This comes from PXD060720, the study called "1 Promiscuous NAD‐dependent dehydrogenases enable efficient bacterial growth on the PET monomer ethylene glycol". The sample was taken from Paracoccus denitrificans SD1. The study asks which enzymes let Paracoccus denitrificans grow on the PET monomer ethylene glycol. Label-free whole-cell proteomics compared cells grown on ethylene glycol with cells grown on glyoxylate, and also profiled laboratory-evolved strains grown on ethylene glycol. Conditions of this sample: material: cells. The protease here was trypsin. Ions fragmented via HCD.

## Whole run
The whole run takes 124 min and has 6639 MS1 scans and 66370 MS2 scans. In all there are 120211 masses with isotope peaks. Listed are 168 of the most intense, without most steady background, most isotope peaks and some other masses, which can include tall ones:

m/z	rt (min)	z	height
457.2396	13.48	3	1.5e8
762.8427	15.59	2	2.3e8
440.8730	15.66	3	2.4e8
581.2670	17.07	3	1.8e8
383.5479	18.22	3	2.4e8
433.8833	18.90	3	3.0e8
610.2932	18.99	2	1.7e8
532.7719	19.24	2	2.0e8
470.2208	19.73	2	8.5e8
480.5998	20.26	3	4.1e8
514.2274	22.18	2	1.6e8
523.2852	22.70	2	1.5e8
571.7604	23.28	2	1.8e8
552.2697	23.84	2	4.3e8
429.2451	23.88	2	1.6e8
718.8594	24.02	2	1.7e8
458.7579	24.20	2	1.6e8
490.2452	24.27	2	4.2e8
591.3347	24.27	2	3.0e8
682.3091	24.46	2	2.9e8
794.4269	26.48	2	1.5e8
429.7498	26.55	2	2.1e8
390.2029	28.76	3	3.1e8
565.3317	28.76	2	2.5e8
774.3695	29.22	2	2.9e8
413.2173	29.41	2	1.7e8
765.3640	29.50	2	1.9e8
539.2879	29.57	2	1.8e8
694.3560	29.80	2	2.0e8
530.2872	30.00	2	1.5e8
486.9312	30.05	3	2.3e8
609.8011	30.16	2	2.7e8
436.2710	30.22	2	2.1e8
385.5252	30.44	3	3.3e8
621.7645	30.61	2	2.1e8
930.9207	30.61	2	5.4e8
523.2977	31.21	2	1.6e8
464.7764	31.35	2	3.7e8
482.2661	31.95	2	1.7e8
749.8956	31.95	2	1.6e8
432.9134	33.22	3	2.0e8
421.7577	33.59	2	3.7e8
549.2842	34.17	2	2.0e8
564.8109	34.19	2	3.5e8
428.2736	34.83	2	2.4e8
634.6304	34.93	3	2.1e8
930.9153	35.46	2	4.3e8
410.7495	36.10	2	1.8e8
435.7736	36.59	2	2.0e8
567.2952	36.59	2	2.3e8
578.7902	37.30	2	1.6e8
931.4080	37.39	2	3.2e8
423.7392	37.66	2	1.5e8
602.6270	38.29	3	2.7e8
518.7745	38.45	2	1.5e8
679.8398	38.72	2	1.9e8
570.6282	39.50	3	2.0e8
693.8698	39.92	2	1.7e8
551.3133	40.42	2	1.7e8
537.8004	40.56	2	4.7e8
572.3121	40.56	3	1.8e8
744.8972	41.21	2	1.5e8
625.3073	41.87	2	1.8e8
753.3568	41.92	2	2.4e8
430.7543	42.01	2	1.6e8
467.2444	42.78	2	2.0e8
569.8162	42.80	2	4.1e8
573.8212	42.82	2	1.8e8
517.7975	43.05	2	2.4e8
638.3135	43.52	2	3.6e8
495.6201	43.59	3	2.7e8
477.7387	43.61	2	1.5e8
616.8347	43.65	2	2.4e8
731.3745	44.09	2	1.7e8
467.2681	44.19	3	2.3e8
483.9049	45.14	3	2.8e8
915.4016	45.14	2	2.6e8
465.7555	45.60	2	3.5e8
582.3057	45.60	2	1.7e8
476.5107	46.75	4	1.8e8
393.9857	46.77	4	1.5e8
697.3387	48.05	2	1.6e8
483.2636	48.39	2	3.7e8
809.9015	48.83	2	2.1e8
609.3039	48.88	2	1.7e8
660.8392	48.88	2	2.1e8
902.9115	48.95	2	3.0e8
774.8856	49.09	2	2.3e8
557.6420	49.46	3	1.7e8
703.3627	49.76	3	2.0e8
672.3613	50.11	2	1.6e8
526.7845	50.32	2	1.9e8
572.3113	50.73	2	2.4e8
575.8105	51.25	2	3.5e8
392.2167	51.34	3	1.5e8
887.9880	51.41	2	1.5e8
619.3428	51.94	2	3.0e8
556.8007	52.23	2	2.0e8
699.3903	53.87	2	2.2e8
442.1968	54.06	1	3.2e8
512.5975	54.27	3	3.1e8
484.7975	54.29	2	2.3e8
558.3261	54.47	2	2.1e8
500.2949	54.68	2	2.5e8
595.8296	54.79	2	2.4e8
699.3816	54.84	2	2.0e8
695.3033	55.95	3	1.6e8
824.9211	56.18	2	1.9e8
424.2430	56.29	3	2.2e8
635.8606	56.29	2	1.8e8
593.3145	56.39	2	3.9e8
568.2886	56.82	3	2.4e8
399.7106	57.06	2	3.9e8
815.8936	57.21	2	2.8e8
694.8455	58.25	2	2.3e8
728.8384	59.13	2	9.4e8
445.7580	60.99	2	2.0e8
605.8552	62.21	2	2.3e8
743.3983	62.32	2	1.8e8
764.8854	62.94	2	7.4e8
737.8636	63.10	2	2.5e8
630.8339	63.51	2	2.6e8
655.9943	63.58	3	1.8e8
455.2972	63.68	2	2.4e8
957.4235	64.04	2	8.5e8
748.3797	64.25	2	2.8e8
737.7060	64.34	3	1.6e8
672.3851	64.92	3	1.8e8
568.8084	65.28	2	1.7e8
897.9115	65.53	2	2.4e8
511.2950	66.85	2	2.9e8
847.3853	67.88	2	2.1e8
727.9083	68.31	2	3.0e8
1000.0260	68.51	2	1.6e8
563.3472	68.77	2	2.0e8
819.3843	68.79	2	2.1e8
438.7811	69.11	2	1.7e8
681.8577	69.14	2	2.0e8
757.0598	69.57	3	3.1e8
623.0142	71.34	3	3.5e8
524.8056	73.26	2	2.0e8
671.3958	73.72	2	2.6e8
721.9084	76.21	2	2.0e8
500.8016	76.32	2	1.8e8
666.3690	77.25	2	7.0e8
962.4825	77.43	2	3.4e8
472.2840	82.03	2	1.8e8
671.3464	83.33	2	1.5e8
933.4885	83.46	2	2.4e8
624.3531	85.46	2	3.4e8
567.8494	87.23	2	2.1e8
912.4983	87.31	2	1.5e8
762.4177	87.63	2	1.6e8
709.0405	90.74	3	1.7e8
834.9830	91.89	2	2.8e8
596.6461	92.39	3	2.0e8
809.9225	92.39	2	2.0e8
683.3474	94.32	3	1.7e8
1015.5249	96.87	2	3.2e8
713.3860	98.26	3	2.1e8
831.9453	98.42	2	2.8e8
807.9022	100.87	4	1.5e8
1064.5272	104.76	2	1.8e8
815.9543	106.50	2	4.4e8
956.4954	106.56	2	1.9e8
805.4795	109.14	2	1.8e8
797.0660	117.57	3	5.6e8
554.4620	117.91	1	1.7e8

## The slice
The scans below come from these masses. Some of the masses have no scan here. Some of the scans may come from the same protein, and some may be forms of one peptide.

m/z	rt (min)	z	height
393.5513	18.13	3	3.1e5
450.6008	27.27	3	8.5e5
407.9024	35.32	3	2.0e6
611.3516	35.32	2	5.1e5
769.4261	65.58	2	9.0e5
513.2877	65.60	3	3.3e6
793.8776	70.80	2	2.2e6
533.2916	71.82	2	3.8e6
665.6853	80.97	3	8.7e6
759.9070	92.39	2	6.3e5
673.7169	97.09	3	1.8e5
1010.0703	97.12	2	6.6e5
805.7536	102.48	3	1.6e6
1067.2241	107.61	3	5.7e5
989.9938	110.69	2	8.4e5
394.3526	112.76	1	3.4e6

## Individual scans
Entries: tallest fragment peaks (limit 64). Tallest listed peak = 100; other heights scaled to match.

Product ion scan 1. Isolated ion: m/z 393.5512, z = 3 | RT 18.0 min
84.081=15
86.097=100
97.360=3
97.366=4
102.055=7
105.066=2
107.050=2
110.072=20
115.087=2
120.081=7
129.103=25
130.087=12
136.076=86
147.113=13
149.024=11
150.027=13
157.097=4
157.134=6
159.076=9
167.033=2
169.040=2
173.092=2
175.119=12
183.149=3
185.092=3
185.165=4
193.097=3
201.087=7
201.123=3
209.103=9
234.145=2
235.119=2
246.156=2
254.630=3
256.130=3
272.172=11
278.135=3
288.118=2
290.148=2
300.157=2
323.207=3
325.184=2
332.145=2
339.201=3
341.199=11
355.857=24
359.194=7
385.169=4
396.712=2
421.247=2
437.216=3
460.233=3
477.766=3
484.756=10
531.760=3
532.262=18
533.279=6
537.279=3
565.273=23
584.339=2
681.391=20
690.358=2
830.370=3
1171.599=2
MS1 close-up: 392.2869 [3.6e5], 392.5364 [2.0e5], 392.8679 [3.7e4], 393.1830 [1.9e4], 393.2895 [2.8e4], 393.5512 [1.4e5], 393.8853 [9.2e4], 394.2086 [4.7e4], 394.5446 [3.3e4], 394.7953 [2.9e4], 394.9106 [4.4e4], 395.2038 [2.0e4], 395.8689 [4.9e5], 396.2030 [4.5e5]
Assignments: 84.081 is K-NH3 immonium, 86.097 is L/I immonium, 102.055 is E immonium, 129.103 is y1-H2O+, 130.087 is y1-NH3+, 147.113 is y1+, 183.149 is a2+, 256.130 is int(PSA), 288.118 is int(SAE), 323.207 is int(PPK), 341.199 is y6++, 355.857 is y10+++, 359.194 is y3+, 385.169 is int(PSAE), 396.712 is y7-H2O++, 484.756 is y9++, 533.279 is y10++, 584.339 is y5+, 681.391 is y6+
Rank 1: LPSAEPPKPDK
Probability: 90%
Source protein: Transcriptional regulator, XRE family (Pden_3171, A1B6V8)

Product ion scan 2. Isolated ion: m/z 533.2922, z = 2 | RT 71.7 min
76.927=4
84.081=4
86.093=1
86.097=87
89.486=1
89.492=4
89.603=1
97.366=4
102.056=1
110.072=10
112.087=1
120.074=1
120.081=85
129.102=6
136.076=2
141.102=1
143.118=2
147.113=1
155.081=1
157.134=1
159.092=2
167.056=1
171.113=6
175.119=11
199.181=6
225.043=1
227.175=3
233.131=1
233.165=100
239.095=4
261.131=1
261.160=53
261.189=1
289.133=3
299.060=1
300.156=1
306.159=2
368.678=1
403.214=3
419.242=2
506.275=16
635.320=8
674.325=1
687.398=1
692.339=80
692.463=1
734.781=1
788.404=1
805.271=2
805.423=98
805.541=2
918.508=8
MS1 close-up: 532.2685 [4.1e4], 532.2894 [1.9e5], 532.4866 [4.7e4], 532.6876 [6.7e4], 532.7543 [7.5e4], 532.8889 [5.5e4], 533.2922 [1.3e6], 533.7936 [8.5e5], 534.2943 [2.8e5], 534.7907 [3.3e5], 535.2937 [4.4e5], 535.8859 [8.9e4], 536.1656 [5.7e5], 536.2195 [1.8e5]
Assignments: 86.097 is L/I immonium, 102.056 is E immonium, 112.087 is R-NH3 immonium, 120.081 is F immonium, 143.118 is int(IG-CO), 171.113 is int(IG), 175.119 is y1+, 199.181 is int(LI-CO), 227.175 is int(LI), 233.165 is a2+, 261.160 is b2+, 289.133 is y2-NH3+, 300.156 is int(IGE), 306.159 is y2+, 403.214 is y7++, 419.242 is y3+, 506.275 is y4+, 635.320 is y5+, 674.325 is y6-H2O+, 692.339 is y6+, 788.404 is y7-NH3+, 805.423 is y7+, 918.508 is y8+
Rank 1: FLIGESLMR
Probability: 99%
Source protein: Indole-3-glycerol phosphate synthase (trpC, A1B3Y7)

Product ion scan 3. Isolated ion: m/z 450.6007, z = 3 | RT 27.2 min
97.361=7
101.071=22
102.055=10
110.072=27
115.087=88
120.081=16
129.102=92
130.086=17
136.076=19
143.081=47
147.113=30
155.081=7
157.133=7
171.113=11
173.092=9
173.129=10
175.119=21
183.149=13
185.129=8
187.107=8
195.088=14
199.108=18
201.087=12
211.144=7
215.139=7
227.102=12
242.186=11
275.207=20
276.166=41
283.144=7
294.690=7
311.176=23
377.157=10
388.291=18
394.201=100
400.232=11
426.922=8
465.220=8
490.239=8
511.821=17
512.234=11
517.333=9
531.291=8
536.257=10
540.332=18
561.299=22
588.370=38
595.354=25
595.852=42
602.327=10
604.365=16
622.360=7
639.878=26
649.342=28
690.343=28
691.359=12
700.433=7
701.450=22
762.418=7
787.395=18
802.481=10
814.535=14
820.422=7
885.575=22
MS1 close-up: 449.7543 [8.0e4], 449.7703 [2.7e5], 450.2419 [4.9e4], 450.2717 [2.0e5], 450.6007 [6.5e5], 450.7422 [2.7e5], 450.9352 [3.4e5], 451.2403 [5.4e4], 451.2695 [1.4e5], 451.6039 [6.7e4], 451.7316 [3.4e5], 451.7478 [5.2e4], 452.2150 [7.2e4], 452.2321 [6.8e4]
Assignments: 101.071 is Q immonium, 102.055 is E immonium, 110.072 is H immonium, 115.087 is a2+, 129.102 is y1-H2O+, 130.086 is y1-NH3+, 143.081 is b2+, 147.113 is y1+, 157.133 is int(AL-CO), 173.092 is int(AE-CO), 185.129 is int(AL), 195.088 is int(GH), 201.087 is int(AE), 242.186 is int(IK), 275.207 is y2+, 294.690 is y5++, 388.291 is y3+, 426.922 is y12+++, 465.220 is b5+, 511.821 is y9++, 517.333 is y4+, 536.257 is b6+, 540.332 is y10++, 588.370 is y5+, 595.354 is y11-H2O++, 595.852 is y11-NH3++, 604.365 is y11++, 639.878 is y12++, 649.342 is b7+, 701.450 is y6+, 762.418 is b8+, 814.535 is y7+, 885.575 is y8+
Rank 1: AAQGHALIAEIKK
Probability: 99%
Source protein: Indole-3-glycerol phosphate synthase (trpC, A1B3Y7)

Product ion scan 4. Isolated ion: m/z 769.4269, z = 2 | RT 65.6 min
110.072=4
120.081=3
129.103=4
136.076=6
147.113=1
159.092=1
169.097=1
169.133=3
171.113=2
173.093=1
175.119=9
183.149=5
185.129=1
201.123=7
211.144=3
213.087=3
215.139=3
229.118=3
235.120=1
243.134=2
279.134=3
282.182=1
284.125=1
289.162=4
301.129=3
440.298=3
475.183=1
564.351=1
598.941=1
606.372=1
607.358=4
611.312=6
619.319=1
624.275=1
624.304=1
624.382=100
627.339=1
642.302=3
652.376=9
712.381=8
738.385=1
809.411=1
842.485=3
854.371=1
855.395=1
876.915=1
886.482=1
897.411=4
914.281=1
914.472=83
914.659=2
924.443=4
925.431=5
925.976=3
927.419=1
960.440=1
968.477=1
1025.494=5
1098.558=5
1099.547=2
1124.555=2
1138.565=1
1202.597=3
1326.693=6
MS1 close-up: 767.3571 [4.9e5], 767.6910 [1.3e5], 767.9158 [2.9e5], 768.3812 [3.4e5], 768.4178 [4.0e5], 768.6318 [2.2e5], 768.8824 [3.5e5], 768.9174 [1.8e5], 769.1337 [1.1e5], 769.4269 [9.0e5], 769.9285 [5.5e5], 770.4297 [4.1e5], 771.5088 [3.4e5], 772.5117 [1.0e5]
Assignments: 120.081 is F immonium, 169.097 is int(PA), 171.113 is b2+, 175.119 is y1+, 185.129 is int(AL), 213.087 is int(PD), 282.182 is int(PAL), 440.298 is b4+, 475.183 is int(PDFD), 607.358 is y6-NH3+, 619.319 is y11-NH3++, 624.382 is y6+, 652.376 is b6+, 886.482 is y8+, 914.472 is b8+, 1098.558 is y10+
Rank 1: GLIRPDFDPPALAR
Probability: 90%
Source protein: Indole-3-glycerol phosphate synthase (trpC, A1B3Y7)

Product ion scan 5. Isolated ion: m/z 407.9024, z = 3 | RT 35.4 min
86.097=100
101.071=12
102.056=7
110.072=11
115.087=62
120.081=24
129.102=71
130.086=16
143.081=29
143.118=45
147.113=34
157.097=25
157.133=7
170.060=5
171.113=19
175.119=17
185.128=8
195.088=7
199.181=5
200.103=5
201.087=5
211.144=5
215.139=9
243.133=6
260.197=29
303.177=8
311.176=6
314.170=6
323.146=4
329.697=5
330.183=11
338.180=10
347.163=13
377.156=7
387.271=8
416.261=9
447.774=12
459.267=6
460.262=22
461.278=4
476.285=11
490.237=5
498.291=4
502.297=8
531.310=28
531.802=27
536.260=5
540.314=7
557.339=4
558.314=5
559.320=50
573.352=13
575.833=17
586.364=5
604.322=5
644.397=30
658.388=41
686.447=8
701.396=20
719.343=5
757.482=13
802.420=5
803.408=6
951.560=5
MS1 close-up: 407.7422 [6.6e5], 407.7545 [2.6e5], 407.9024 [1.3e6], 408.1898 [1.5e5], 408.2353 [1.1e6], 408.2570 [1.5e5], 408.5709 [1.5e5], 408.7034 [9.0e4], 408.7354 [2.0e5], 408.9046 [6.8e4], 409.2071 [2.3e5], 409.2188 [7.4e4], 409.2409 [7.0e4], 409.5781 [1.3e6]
Relative to scan 3, this peptide measures about 128.09 Da lighter. The peaks in common include scan 3's b2+, b6+ and y1+. Moved by the same mass, divided by the ion's charge: that scan's y3+ to 260.197 (y2+ here), y7+ to 686.447 (y6+ here), y8+ to 757.482 (y7+ here), y9++ to 447.774 (y8++ here), y10++ to 476.285 (y9++ here).
Assignments: 86.097 is L/I immonium, 101.071 is Q immonium, 102.056 is E immonium, 110.072 is H immonium, 115.087 is a2+, 129.102 is y1-H2O+, 130.086 is y1-NH3+, 143.081 is b2+, 147.113 is y1+, 157.133 is int(AL-CO), 185.128 is int(AL), 195.088 is int(GH), 200.103 is int(AQ), 201.087 is int(AE), 215.139 is int(EI-CO), 243.133 is int(EI), 260.197 is y2+, 314.170 is int(IAE), 323.146 is int(QGH), 447.774 is y8++, 476.285 is y9++, 531.310 is y10-H2O++, 531.802 is y10-NH3++, 536.260 is b6+, 540.314 is y10++, 575.833 is y11++, 686.447 is y6+, 757.482 is y7+, 951.560 is y9+
Rank 1: AAQGHALIAEIK
Probability: 99%
Source protein: Indole-3-glycerol phosphate synthase (trpC, A1B3Y7)

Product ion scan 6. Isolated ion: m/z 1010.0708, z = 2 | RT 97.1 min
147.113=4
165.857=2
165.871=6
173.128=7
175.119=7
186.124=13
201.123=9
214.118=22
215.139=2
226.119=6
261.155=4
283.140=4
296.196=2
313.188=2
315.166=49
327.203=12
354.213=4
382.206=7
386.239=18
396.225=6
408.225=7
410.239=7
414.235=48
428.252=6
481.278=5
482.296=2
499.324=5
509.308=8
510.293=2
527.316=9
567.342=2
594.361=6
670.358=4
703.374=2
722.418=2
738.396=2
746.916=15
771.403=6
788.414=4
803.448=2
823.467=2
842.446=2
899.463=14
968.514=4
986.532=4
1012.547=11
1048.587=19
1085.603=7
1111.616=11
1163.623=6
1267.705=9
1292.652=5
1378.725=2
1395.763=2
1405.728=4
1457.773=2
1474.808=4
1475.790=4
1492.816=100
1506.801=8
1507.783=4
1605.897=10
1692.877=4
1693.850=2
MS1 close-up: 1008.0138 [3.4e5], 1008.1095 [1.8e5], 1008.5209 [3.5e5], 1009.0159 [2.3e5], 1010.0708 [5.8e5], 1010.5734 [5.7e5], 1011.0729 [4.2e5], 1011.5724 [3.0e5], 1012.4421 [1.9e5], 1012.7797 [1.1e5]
Assignments: 147.113 is y1+, 173.128 is a2+, 186.124 is int(VN-CO), 201.123 is b2+, 214.118 is int(VN), 226.119 is int(PQ), 261.155 is y2+, 283.140 is int(PQG), 313.188 is int(VNV), 315.166 is b3+, 327.203 is int(NVL), 382.206 is int(PQGV), 386.239 is a4+, 396.225 is b4-H2O+, 408.225 is y3+, 414.235 is b4+, 481.278 is int(PQGVV), 499.324 is a5+, 509.308 is b5-H2O+, 510.293 is b5-NH3+, 527.316 is b5+, 594.361 is int(PQGVVL), 670.358 is y5+, 738.396 is y14-NH3++, 746.916 is y14++, 771.403 is y6+, 803.448 is y15++, 842.446 is y7+, 899.463 is y8+, 1012.547 is y9+, 1111.616 is y10+, 1267.705 is y12+, 1378.725 is y13-NH3+, 1395.763 is y13+, 1474.808 is y14-H2O+, 1475.790 is y14-NH3+, 1492.816 is y14+, 1605.897 is y15+
Rank 1: TVNVLPQGVVLGATYVFNK
Probability: 99%
Source protein: TRAP dicarboxylate transporter-DctP subunit (Pden_3540, A1B7W6)

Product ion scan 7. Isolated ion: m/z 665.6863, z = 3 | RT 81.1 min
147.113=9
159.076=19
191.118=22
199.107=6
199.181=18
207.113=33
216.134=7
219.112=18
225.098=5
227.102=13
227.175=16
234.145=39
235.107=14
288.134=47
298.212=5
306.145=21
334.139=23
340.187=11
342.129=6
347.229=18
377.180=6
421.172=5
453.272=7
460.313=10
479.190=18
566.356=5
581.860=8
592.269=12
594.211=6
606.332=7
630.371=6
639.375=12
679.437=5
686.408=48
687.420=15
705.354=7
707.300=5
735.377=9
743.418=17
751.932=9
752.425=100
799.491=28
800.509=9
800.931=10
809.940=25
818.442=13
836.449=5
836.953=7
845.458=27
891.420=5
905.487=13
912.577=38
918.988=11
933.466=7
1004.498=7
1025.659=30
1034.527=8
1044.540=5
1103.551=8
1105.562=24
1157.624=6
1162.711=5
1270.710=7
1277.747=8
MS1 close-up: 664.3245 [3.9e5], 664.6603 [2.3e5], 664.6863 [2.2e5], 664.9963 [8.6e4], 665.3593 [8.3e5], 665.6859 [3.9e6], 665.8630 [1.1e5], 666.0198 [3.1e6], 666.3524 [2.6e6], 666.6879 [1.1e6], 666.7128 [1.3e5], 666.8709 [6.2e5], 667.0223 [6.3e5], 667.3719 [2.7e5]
Assignments: -
Rank 1: unknown
Some peaks fit a peptide that may have been co-isolated: ASFADPENHIILPEIISK (3+, m/z 665.36): 147.113 is y1+, 159.076 is b2+, 234.145 is y2+, 306.145 is b3+, 347.229 is y3+, 377.180 is b4+, 460.313 is y4+, 686.408 is y6+, 799.491 is y7+, 912.577 is y8+, 1025.659 is y9+

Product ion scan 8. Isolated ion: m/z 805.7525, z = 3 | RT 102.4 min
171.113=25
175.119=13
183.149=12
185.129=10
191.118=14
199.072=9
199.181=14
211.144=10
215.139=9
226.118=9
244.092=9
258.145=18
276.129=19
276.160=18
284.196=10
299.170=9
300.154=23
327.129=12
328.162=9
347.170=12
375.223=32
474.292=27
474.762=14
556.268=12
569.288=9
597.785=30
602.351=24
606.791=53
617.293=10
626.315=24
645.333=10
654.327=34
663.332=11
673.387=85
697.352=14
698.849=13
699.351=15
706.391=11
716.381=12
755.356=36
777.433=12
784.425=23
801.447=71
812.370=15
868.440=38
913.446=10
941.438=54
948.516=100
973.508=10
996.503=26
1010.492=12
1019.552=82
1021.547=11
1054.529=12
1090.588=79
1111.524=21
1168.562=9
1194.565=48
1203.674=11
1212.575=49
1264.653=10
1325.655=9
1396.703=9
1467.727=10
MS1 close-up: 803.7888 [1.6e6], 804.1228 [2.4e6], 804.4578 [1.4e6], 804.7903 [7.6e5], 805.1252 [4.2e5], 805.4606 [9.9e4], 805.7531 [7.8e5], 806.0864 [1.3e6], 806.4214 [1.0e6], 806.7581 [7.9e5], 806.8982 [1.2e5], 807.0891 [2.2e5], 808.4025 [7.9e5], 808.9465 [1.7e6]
Assignments: 171.113 is b2+, 185.129 is int(LA), 215.139 is int(TL), 244.092 is int(QD), 258.145 is y2-H2O+, 299.170 is int(AQV), 300.154 is b3+, 328.162 is int(QAQ), 347.170 is int(AFQ), 375.223 is y3+, 474.292 is y4+, 474.762 is y8++, 602.351 is y5+, 626.315 is b6+, 673.387 is y6+, 697.352 is int(PTQELQ), 755.356 is b7+, 784.425 is y7-NH3+, 801.447 is y7+, 868.440 is b8+, 948.516 is y8+, 996.503 is b9+, 1019.552 is y9+, 1090.588 is y10+, 1111.524 is b10+, 1194.565 is b11-H2O+, 1203.674 is y11+, 1212.575 is b11+, 1325.655 is b12+, 1396.703 is b13+, 1467.727 is b14+
Rank 1: IGEPTQELQDTLAAFQAQVVEK
Probability: 99%
Source protein: TRAP dicarboxylate transporter-DctP subunit (Pden_3540, A1B7W6)

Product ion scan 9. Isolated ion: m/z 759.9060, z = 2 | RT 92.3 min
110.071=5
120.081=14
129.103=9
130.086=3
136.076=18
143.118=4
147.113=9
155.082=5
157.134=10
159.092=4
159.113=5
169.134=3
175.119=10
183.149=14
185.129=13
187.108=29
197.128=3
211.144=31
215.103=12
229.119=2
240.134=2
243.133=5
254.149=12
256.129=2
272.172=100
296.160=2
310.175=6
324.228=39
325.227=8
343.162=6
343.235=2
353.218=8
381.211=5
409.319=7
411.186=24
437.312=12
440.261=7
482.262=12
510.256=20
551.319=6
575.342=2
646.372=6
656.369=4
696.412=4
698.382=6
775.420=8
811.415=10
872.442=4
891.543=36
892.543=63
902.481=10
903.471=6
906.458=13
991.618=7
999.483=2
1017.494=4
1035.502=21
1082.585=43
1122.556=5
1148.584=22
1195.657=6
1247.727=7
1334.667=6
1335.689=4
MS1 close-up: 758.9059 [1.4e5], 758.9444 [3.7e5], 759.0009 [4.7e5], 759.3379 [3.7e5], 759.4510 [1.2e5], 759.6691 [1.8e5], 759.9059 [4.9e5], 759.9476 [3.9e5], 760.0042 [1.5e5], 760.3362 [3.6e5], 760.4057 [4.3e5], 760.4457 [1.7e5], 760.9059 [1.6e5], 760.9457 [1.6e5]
Assignments: 129.103 is y1-H2O+, 130.086 is y1-NH3+, 147.113 is y1+, 157.134 is a2+, 185.129 is b2+, 254.149 is b3-H2O+, 353.218 is b4-H2O+, 575.342 is y5+, 646.372 is y6+, 775.420 is y7+, 906.458 is y8+, 1017.494 is y9-H2O+, 1035.502 is y9+, 1148.584 is y10+, 1334.667 is y12+
Rank 1: LASVLEMEASDLLK
Probability: 99%
Source protein: Transcriptional regulator, XRE family (Pden_3171, A1B6V8)
Probably co-isolated: LPILPLTDGVIDPR (2+, m/z 759.95): 175.119 is y1+, 211.144 is b2+, 272.172 is y2+, 324.228 is b3+, 437.312 is b4+, 656.369 is y6+, 872.442 is y8+, 1082.585 is y10+, 1247.727 is b12+

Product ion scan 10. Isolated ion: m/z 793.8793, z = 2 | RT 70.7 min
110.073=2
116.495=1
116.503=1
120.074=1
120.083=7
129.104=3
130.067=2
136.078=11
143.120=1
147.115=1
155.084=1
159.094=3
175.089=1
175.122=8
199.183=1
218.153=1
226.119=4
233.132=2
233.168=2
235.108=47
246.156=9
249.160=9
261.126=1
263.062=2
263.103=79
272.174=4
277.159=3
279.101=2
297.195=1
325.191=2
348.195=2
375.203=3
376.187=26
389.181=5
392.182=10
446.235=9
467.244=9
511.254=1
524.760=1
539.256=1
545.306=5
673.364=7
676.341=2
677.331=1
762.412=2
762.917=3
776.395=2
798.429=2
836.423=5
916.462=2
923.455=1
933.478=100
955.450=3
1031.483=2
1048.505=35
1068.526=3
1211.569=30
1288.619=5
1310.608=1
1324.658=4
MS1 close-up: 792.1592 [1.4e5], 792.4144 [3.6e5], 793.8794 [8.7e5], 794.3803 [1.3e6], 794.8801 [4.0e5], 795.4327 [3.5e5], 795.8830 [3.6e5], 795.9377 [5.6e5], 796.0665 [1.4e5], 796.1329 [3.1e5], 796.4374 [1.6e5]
Assignments: 120.083 is F immonium, 136.078 is Y immonium, 175.122 is y1+, 235.108 is a2+, 246.156 is y2+, 261.126 is int(PY), 263.103 is b2+, 348.195 is a3+, 375.203 is y3+, 376.187 is b3+, 389.181 is int(PYQ), 392.182 is int(LYD), 446.235 is y4+, 467.244 is y8++, 511.254 is a4+, 524.760 is y9++, 539.256 is b4+, 545.306 is y5+, 673.364 is y6+, 836.423 is y7+, 916.462 is y8-NH3+, 933.478 is y8+, 1031.483 is y9-NH3+, 1048.505 is y9+, 1211.569 is y10+, 1324.658 is y11+
Rank 1: DFLYDPYQVAEAR
Probability: 99%
Source protein: Indole-3-glycerol phosphate synthase (trpC, A1B3Y7)

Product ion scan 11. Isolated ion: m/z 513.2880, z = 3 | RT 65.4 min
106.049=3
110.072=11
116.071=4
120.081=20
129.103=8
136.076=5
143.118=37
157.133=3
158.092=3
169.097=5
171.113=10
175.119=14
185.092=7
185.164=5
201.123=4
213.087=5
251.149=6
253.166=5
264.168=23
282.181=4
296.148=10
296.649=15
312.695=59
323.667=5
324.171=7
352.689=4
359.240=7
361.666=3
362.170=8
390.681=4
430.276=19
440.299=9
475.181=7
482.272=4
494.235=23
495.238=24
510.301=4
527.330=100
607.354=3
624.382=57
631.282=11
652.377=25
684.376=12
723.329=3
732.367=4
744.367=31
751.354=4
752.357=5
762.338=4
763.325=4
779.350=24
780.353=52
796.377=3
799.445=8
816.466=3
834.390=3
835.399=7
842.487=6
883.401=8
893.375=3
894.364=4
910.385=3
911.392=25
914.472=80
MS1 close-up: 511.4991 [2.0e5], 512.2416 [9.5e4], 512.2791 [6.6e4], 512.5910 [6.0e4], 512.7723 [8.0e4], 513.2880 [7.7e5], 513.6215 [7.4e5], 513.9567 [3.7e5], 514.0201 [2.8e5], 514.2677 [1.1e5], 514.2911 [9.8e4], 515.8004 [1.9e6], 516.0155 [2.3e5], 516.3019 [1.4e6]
The same neutral mass as scan 4, in a different charge state and at about the same time. Recurring here: that scan's b2+, b4+, b6+, b8+, y1+ and y6+.
Assignments: 120.081 is F immonium, 143.118 is a2+, 158.092 is y1-NH3+, 169.097 is int(PA), 171.113 is b2+, 175.119 is y1+, 185.092 is int(PD-CO), 213.087 is int(PD), 264.168 is y5++, 282.181 is int(PAL), 312.695 is y6++, 359.240 is y3+, 430.276 is y4+, 440.299 is b4+, 475.181 is int(PDFD), 482.272 is int(IRPD), 510.301 is y5-NH3+, 527.330 is y5+, 607.354 is y6-NH3+, 624.382 is y6+, 652.377 is b6+, 684.376 is y12++, 799.445 is b7+, 914.472 is b8+
Rank 1: GLIRPDFDPPALAR
Probability: 99%
Source protein: Indole-3-glycerol phosphate synthase (trpC, A1B3Y7)

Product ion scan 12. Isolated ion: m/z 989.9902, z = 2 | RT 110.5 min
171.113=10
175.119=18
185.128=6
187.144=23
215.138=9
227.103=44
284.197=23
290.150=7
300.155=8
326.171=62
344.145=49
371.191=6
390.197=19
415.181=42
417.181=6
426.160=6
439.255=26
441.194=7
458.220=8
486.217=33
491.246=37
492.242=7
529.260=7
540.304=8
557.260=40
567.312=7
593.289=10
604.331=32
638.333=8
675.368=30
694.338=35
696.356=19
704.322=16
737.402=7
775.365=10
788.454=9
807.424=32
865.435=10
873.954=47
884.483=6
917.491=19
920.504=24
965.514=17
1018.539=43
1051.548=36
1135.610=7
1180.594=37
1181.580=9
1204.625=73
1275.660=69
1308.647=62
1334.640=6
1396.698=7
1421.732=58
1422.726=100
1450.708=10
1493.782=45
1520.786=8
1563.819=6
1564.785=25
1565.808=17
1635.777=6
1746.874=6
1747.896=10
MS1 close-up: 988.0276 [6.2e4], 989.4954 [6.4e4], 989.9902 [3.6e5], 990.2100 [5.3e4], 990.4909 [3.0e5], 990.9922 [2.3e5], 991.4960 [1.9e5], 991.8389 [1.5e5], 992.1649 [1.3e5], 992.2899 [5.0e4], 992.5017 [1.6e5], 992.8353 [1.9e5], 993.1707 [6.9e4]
Assignments: 185.128 is int(LA), 187.144 is int(LT-CO), 215.138 is int(LT), 290.150 is int(AAF), 300.155 is int(DLA), 344.145 is b3+, 371.191 is int(DLAA), 390.197 is y3+, 415.181 is b4+, 486.217 is b5+, 491.246 is y4+, 529.260 is a6+, 557.260 is b6+, 604.331 is y5+, 638.333 is y11++, 675.368 is y6+, 704.322 is b7+, 775.365 is b8+, 788.454 is y7+, 917.491 is y8+, 1018.539 is y9+, 1204.625 is y10+, 1275.660 is y11+, 1422.726 is y12+, 1493.782 is y13+, 1564.785 is y14+
Rank 1: DDLAAAFAWTELALTNEK
Probability: 99%
Source protein: TRAP dicarboxylate transporter-DctP subunit (Pden_3540, A1B7W6)

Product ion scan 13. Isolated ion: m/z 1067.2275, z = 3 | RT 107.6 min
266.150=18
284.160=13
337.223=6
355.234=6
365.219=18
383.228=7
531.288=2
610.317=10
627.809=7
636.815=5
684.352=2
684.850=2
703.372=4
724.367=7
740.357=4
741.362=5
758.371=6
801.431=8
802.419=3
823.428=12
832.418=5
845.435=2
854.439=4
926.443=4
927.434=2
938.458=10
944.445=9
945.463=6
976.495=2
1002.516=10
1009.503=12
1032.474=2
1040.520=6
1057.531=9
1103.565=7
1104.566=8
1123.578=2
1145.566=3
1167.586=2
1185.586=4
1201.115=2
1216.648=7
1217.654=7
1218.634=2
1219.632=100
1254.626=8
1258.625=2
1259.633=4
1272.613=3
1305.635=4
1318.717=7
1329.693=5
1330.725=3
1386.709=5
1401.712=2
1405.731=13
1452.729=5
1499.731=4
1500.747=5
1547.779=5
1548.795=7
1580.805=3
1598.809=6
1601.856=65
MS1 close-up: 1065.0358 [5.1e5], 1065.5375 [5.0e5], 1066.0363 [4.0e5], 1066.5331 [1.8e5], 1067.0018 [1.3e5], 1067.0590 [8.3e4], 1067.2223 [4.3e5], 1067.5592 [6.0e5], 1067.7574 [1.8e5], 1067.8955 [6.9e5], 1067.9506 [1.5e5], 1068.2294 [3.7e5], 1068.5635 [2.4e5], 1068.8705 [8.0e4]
Assignments: 266.150 is int(PVS-H2O), 284.160 is int(PVS), 383.228 is int(VPVS), 610.317 is y11++, 703.372 is y13++, 724.367 is y6+, 740.357 is b8-H2O+, 758.371 is b8+, 801.431 is y15++, 823.428 is y7+, 926.443 is b9-H2O+, 927.434 is b9-NH3+, 938.458 is y8+, 944.445 is b9+, 1009.503 is y9+, 1040.520 is b10-NH3+, 1057.531 is b10+, 1104.566 is y10-H2O+, 1167.586 is b11-H2O+, 1185.586 is b11+, 1219.632 is y11+, 1254.626 is b12-H2O+, 1272.613 is b12+, 1318.717 is y12+, 1405.731 is y13+, 1499.731 is b15+, 1500.747 is b15+ 13C, 1580.805 is b16-H2O+, 1598.809 is b16+, 1601.856 is y15+
Rank 1: VAGTAQTEWIQSLGGVPVSVPIADVYSGLER
Probability: 90%
Source protein: TRAP dicarboxylate transporter-DctP subunit (Pden_3540, A1B7W6)

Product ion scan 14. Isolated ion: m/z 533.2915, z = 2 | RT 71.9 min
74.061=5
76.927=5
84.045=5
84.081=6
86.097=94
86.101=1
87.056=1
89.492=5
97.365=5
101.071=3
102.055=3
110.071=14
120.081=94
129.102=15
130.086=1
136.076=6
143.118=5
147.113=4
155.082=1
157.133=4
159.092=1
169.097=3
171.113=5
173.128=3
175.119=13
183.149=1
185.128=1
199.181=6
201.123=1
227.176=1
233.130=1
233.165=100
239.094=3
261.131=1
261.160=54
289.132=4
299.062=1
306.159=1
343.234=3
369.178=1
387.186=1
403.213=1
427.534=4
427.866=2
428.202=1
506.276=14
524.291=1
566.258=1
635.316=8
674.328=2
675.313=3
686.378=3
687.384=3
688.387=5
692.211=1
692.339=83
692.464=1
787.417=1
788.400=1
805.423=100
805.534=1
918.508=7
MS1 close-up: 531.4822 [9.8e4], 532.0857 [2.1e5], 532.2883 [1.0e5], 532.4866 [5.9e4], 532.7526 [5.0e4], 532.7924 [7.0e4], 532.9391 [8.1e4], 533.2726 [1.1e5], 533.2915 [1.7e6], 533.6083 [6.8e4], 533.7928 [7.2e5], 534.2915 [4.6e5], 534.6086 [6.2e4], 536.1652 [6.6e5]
The same precursor as scan 2 and at about the same time. Shared peaks include scan 2's y1+, y2+, y4+, y5+, y6+, y7+, y7++ and y8+.
Assignments: 84.045 is E-H2O immonium, 86.097 is L/I immonium, 102.055 is E immonium, 120.081 is F immonium, 143.118 is int(IG-CO), 171.113 is int(IG), 173.128 is int(SL-CO), 175.119 is y1+, 199.181 is int(LI-CO), 201.123 is int(SL), 227.176 is int(LI), 233.165 is a2+, 261.160 is b2+, 289.132 is y2-NH3+, 306.159 is y2+, 387.186 is int(IGES), 403.213 is y7++, 506.276 is y4+, 524.291 is precursor-H2O++, 635.316 is y5+, 674.328 is y6-H2O+, 675.313 is y6-NH3+, 692.339 is y6+, 787.417 is y7-H2O+, 788.400 is y7-NH3+, 805.423 is y7+, 918.508 is y8+
Rank 1: FLIGESLMR
Probability: 99%
Source protein: Indole-3-glycerol phosphate synthase (trpC, A1B3Y7)

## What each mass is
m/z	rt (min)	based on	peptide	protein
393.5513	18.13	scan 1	LPSAEPPKPDK	Transcriptional regulator, XRE family (A1B6V8)
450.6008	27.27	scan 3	AAQGHALIAEIKK	trpC
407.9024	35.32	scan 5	AAQGHALIAEIK	trpC
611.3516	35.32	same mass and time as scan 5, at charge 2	AAQGHALIAEIK	trpC
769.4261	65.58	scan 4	GLIRPDFDPPALAR	trpC
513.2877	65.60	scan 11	GLIRPDFDPPALAR	trpC
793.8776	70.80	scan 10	DFLYDPYQVAEAR	trpC
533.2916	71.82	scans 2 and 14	FLIGESLMR	trpC
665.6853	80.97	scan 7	unassigned	-
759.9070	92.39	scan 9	LASVLEMEASDLLK	Transcriptional regulator, XRE family (A1B6V8)
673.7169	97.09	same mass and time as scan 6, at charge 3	TVNVLPQGVVLGATYVFNK	TRAP dicarboxylate transporter-DctP subunit (A1B7W6)
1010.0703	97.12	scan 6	TVNVLPQGVVLGATYVFNK	TRAP dicarboxylate transporter-DctP subunit (A1B7W6)
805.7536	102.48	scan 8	IGEPTQELQDTLAAFQAQVVEK	TRAP dicarboxylate transporter-DctP subunit (A1B7W6)
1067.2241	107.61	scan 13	VAGTAQTEWIQSLGGVPVSVPIADVYSGLER	TRAP dicarboxylate transporter-DctP subunit (A1B7W6)
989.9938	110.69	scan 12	DDLAAAFAWTELALTNEK	TRAP dicarboxylate transporter-DctP subunit (A1B7W6)
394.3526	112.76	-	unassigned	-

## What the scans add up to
- Scans 1 and 9: 2 peptides of Transcriptional regulator, XRE family (Pden_3171, A1B6V8). These scans cover residues 54-67 and 75-85 of its 85 residues.
- Scans 2, 3, 4, 5, 10, 11 and 14: 5 peptides of Indole-3-glycerol phosphate synthase (trpC, A1B3Y7). These scans cover residues 48-60, 66-79, 120-132 and 239-247 of its 263 residues.
- Scans 6, 8, 12 and 13: 4 peptides of TRAP dicarboxylate transporter-DctP subunit (Pden_3540, A1B7W6). These scans cover residues 109-126, 168-198, 223-241 and 288-309 of its 372 residues.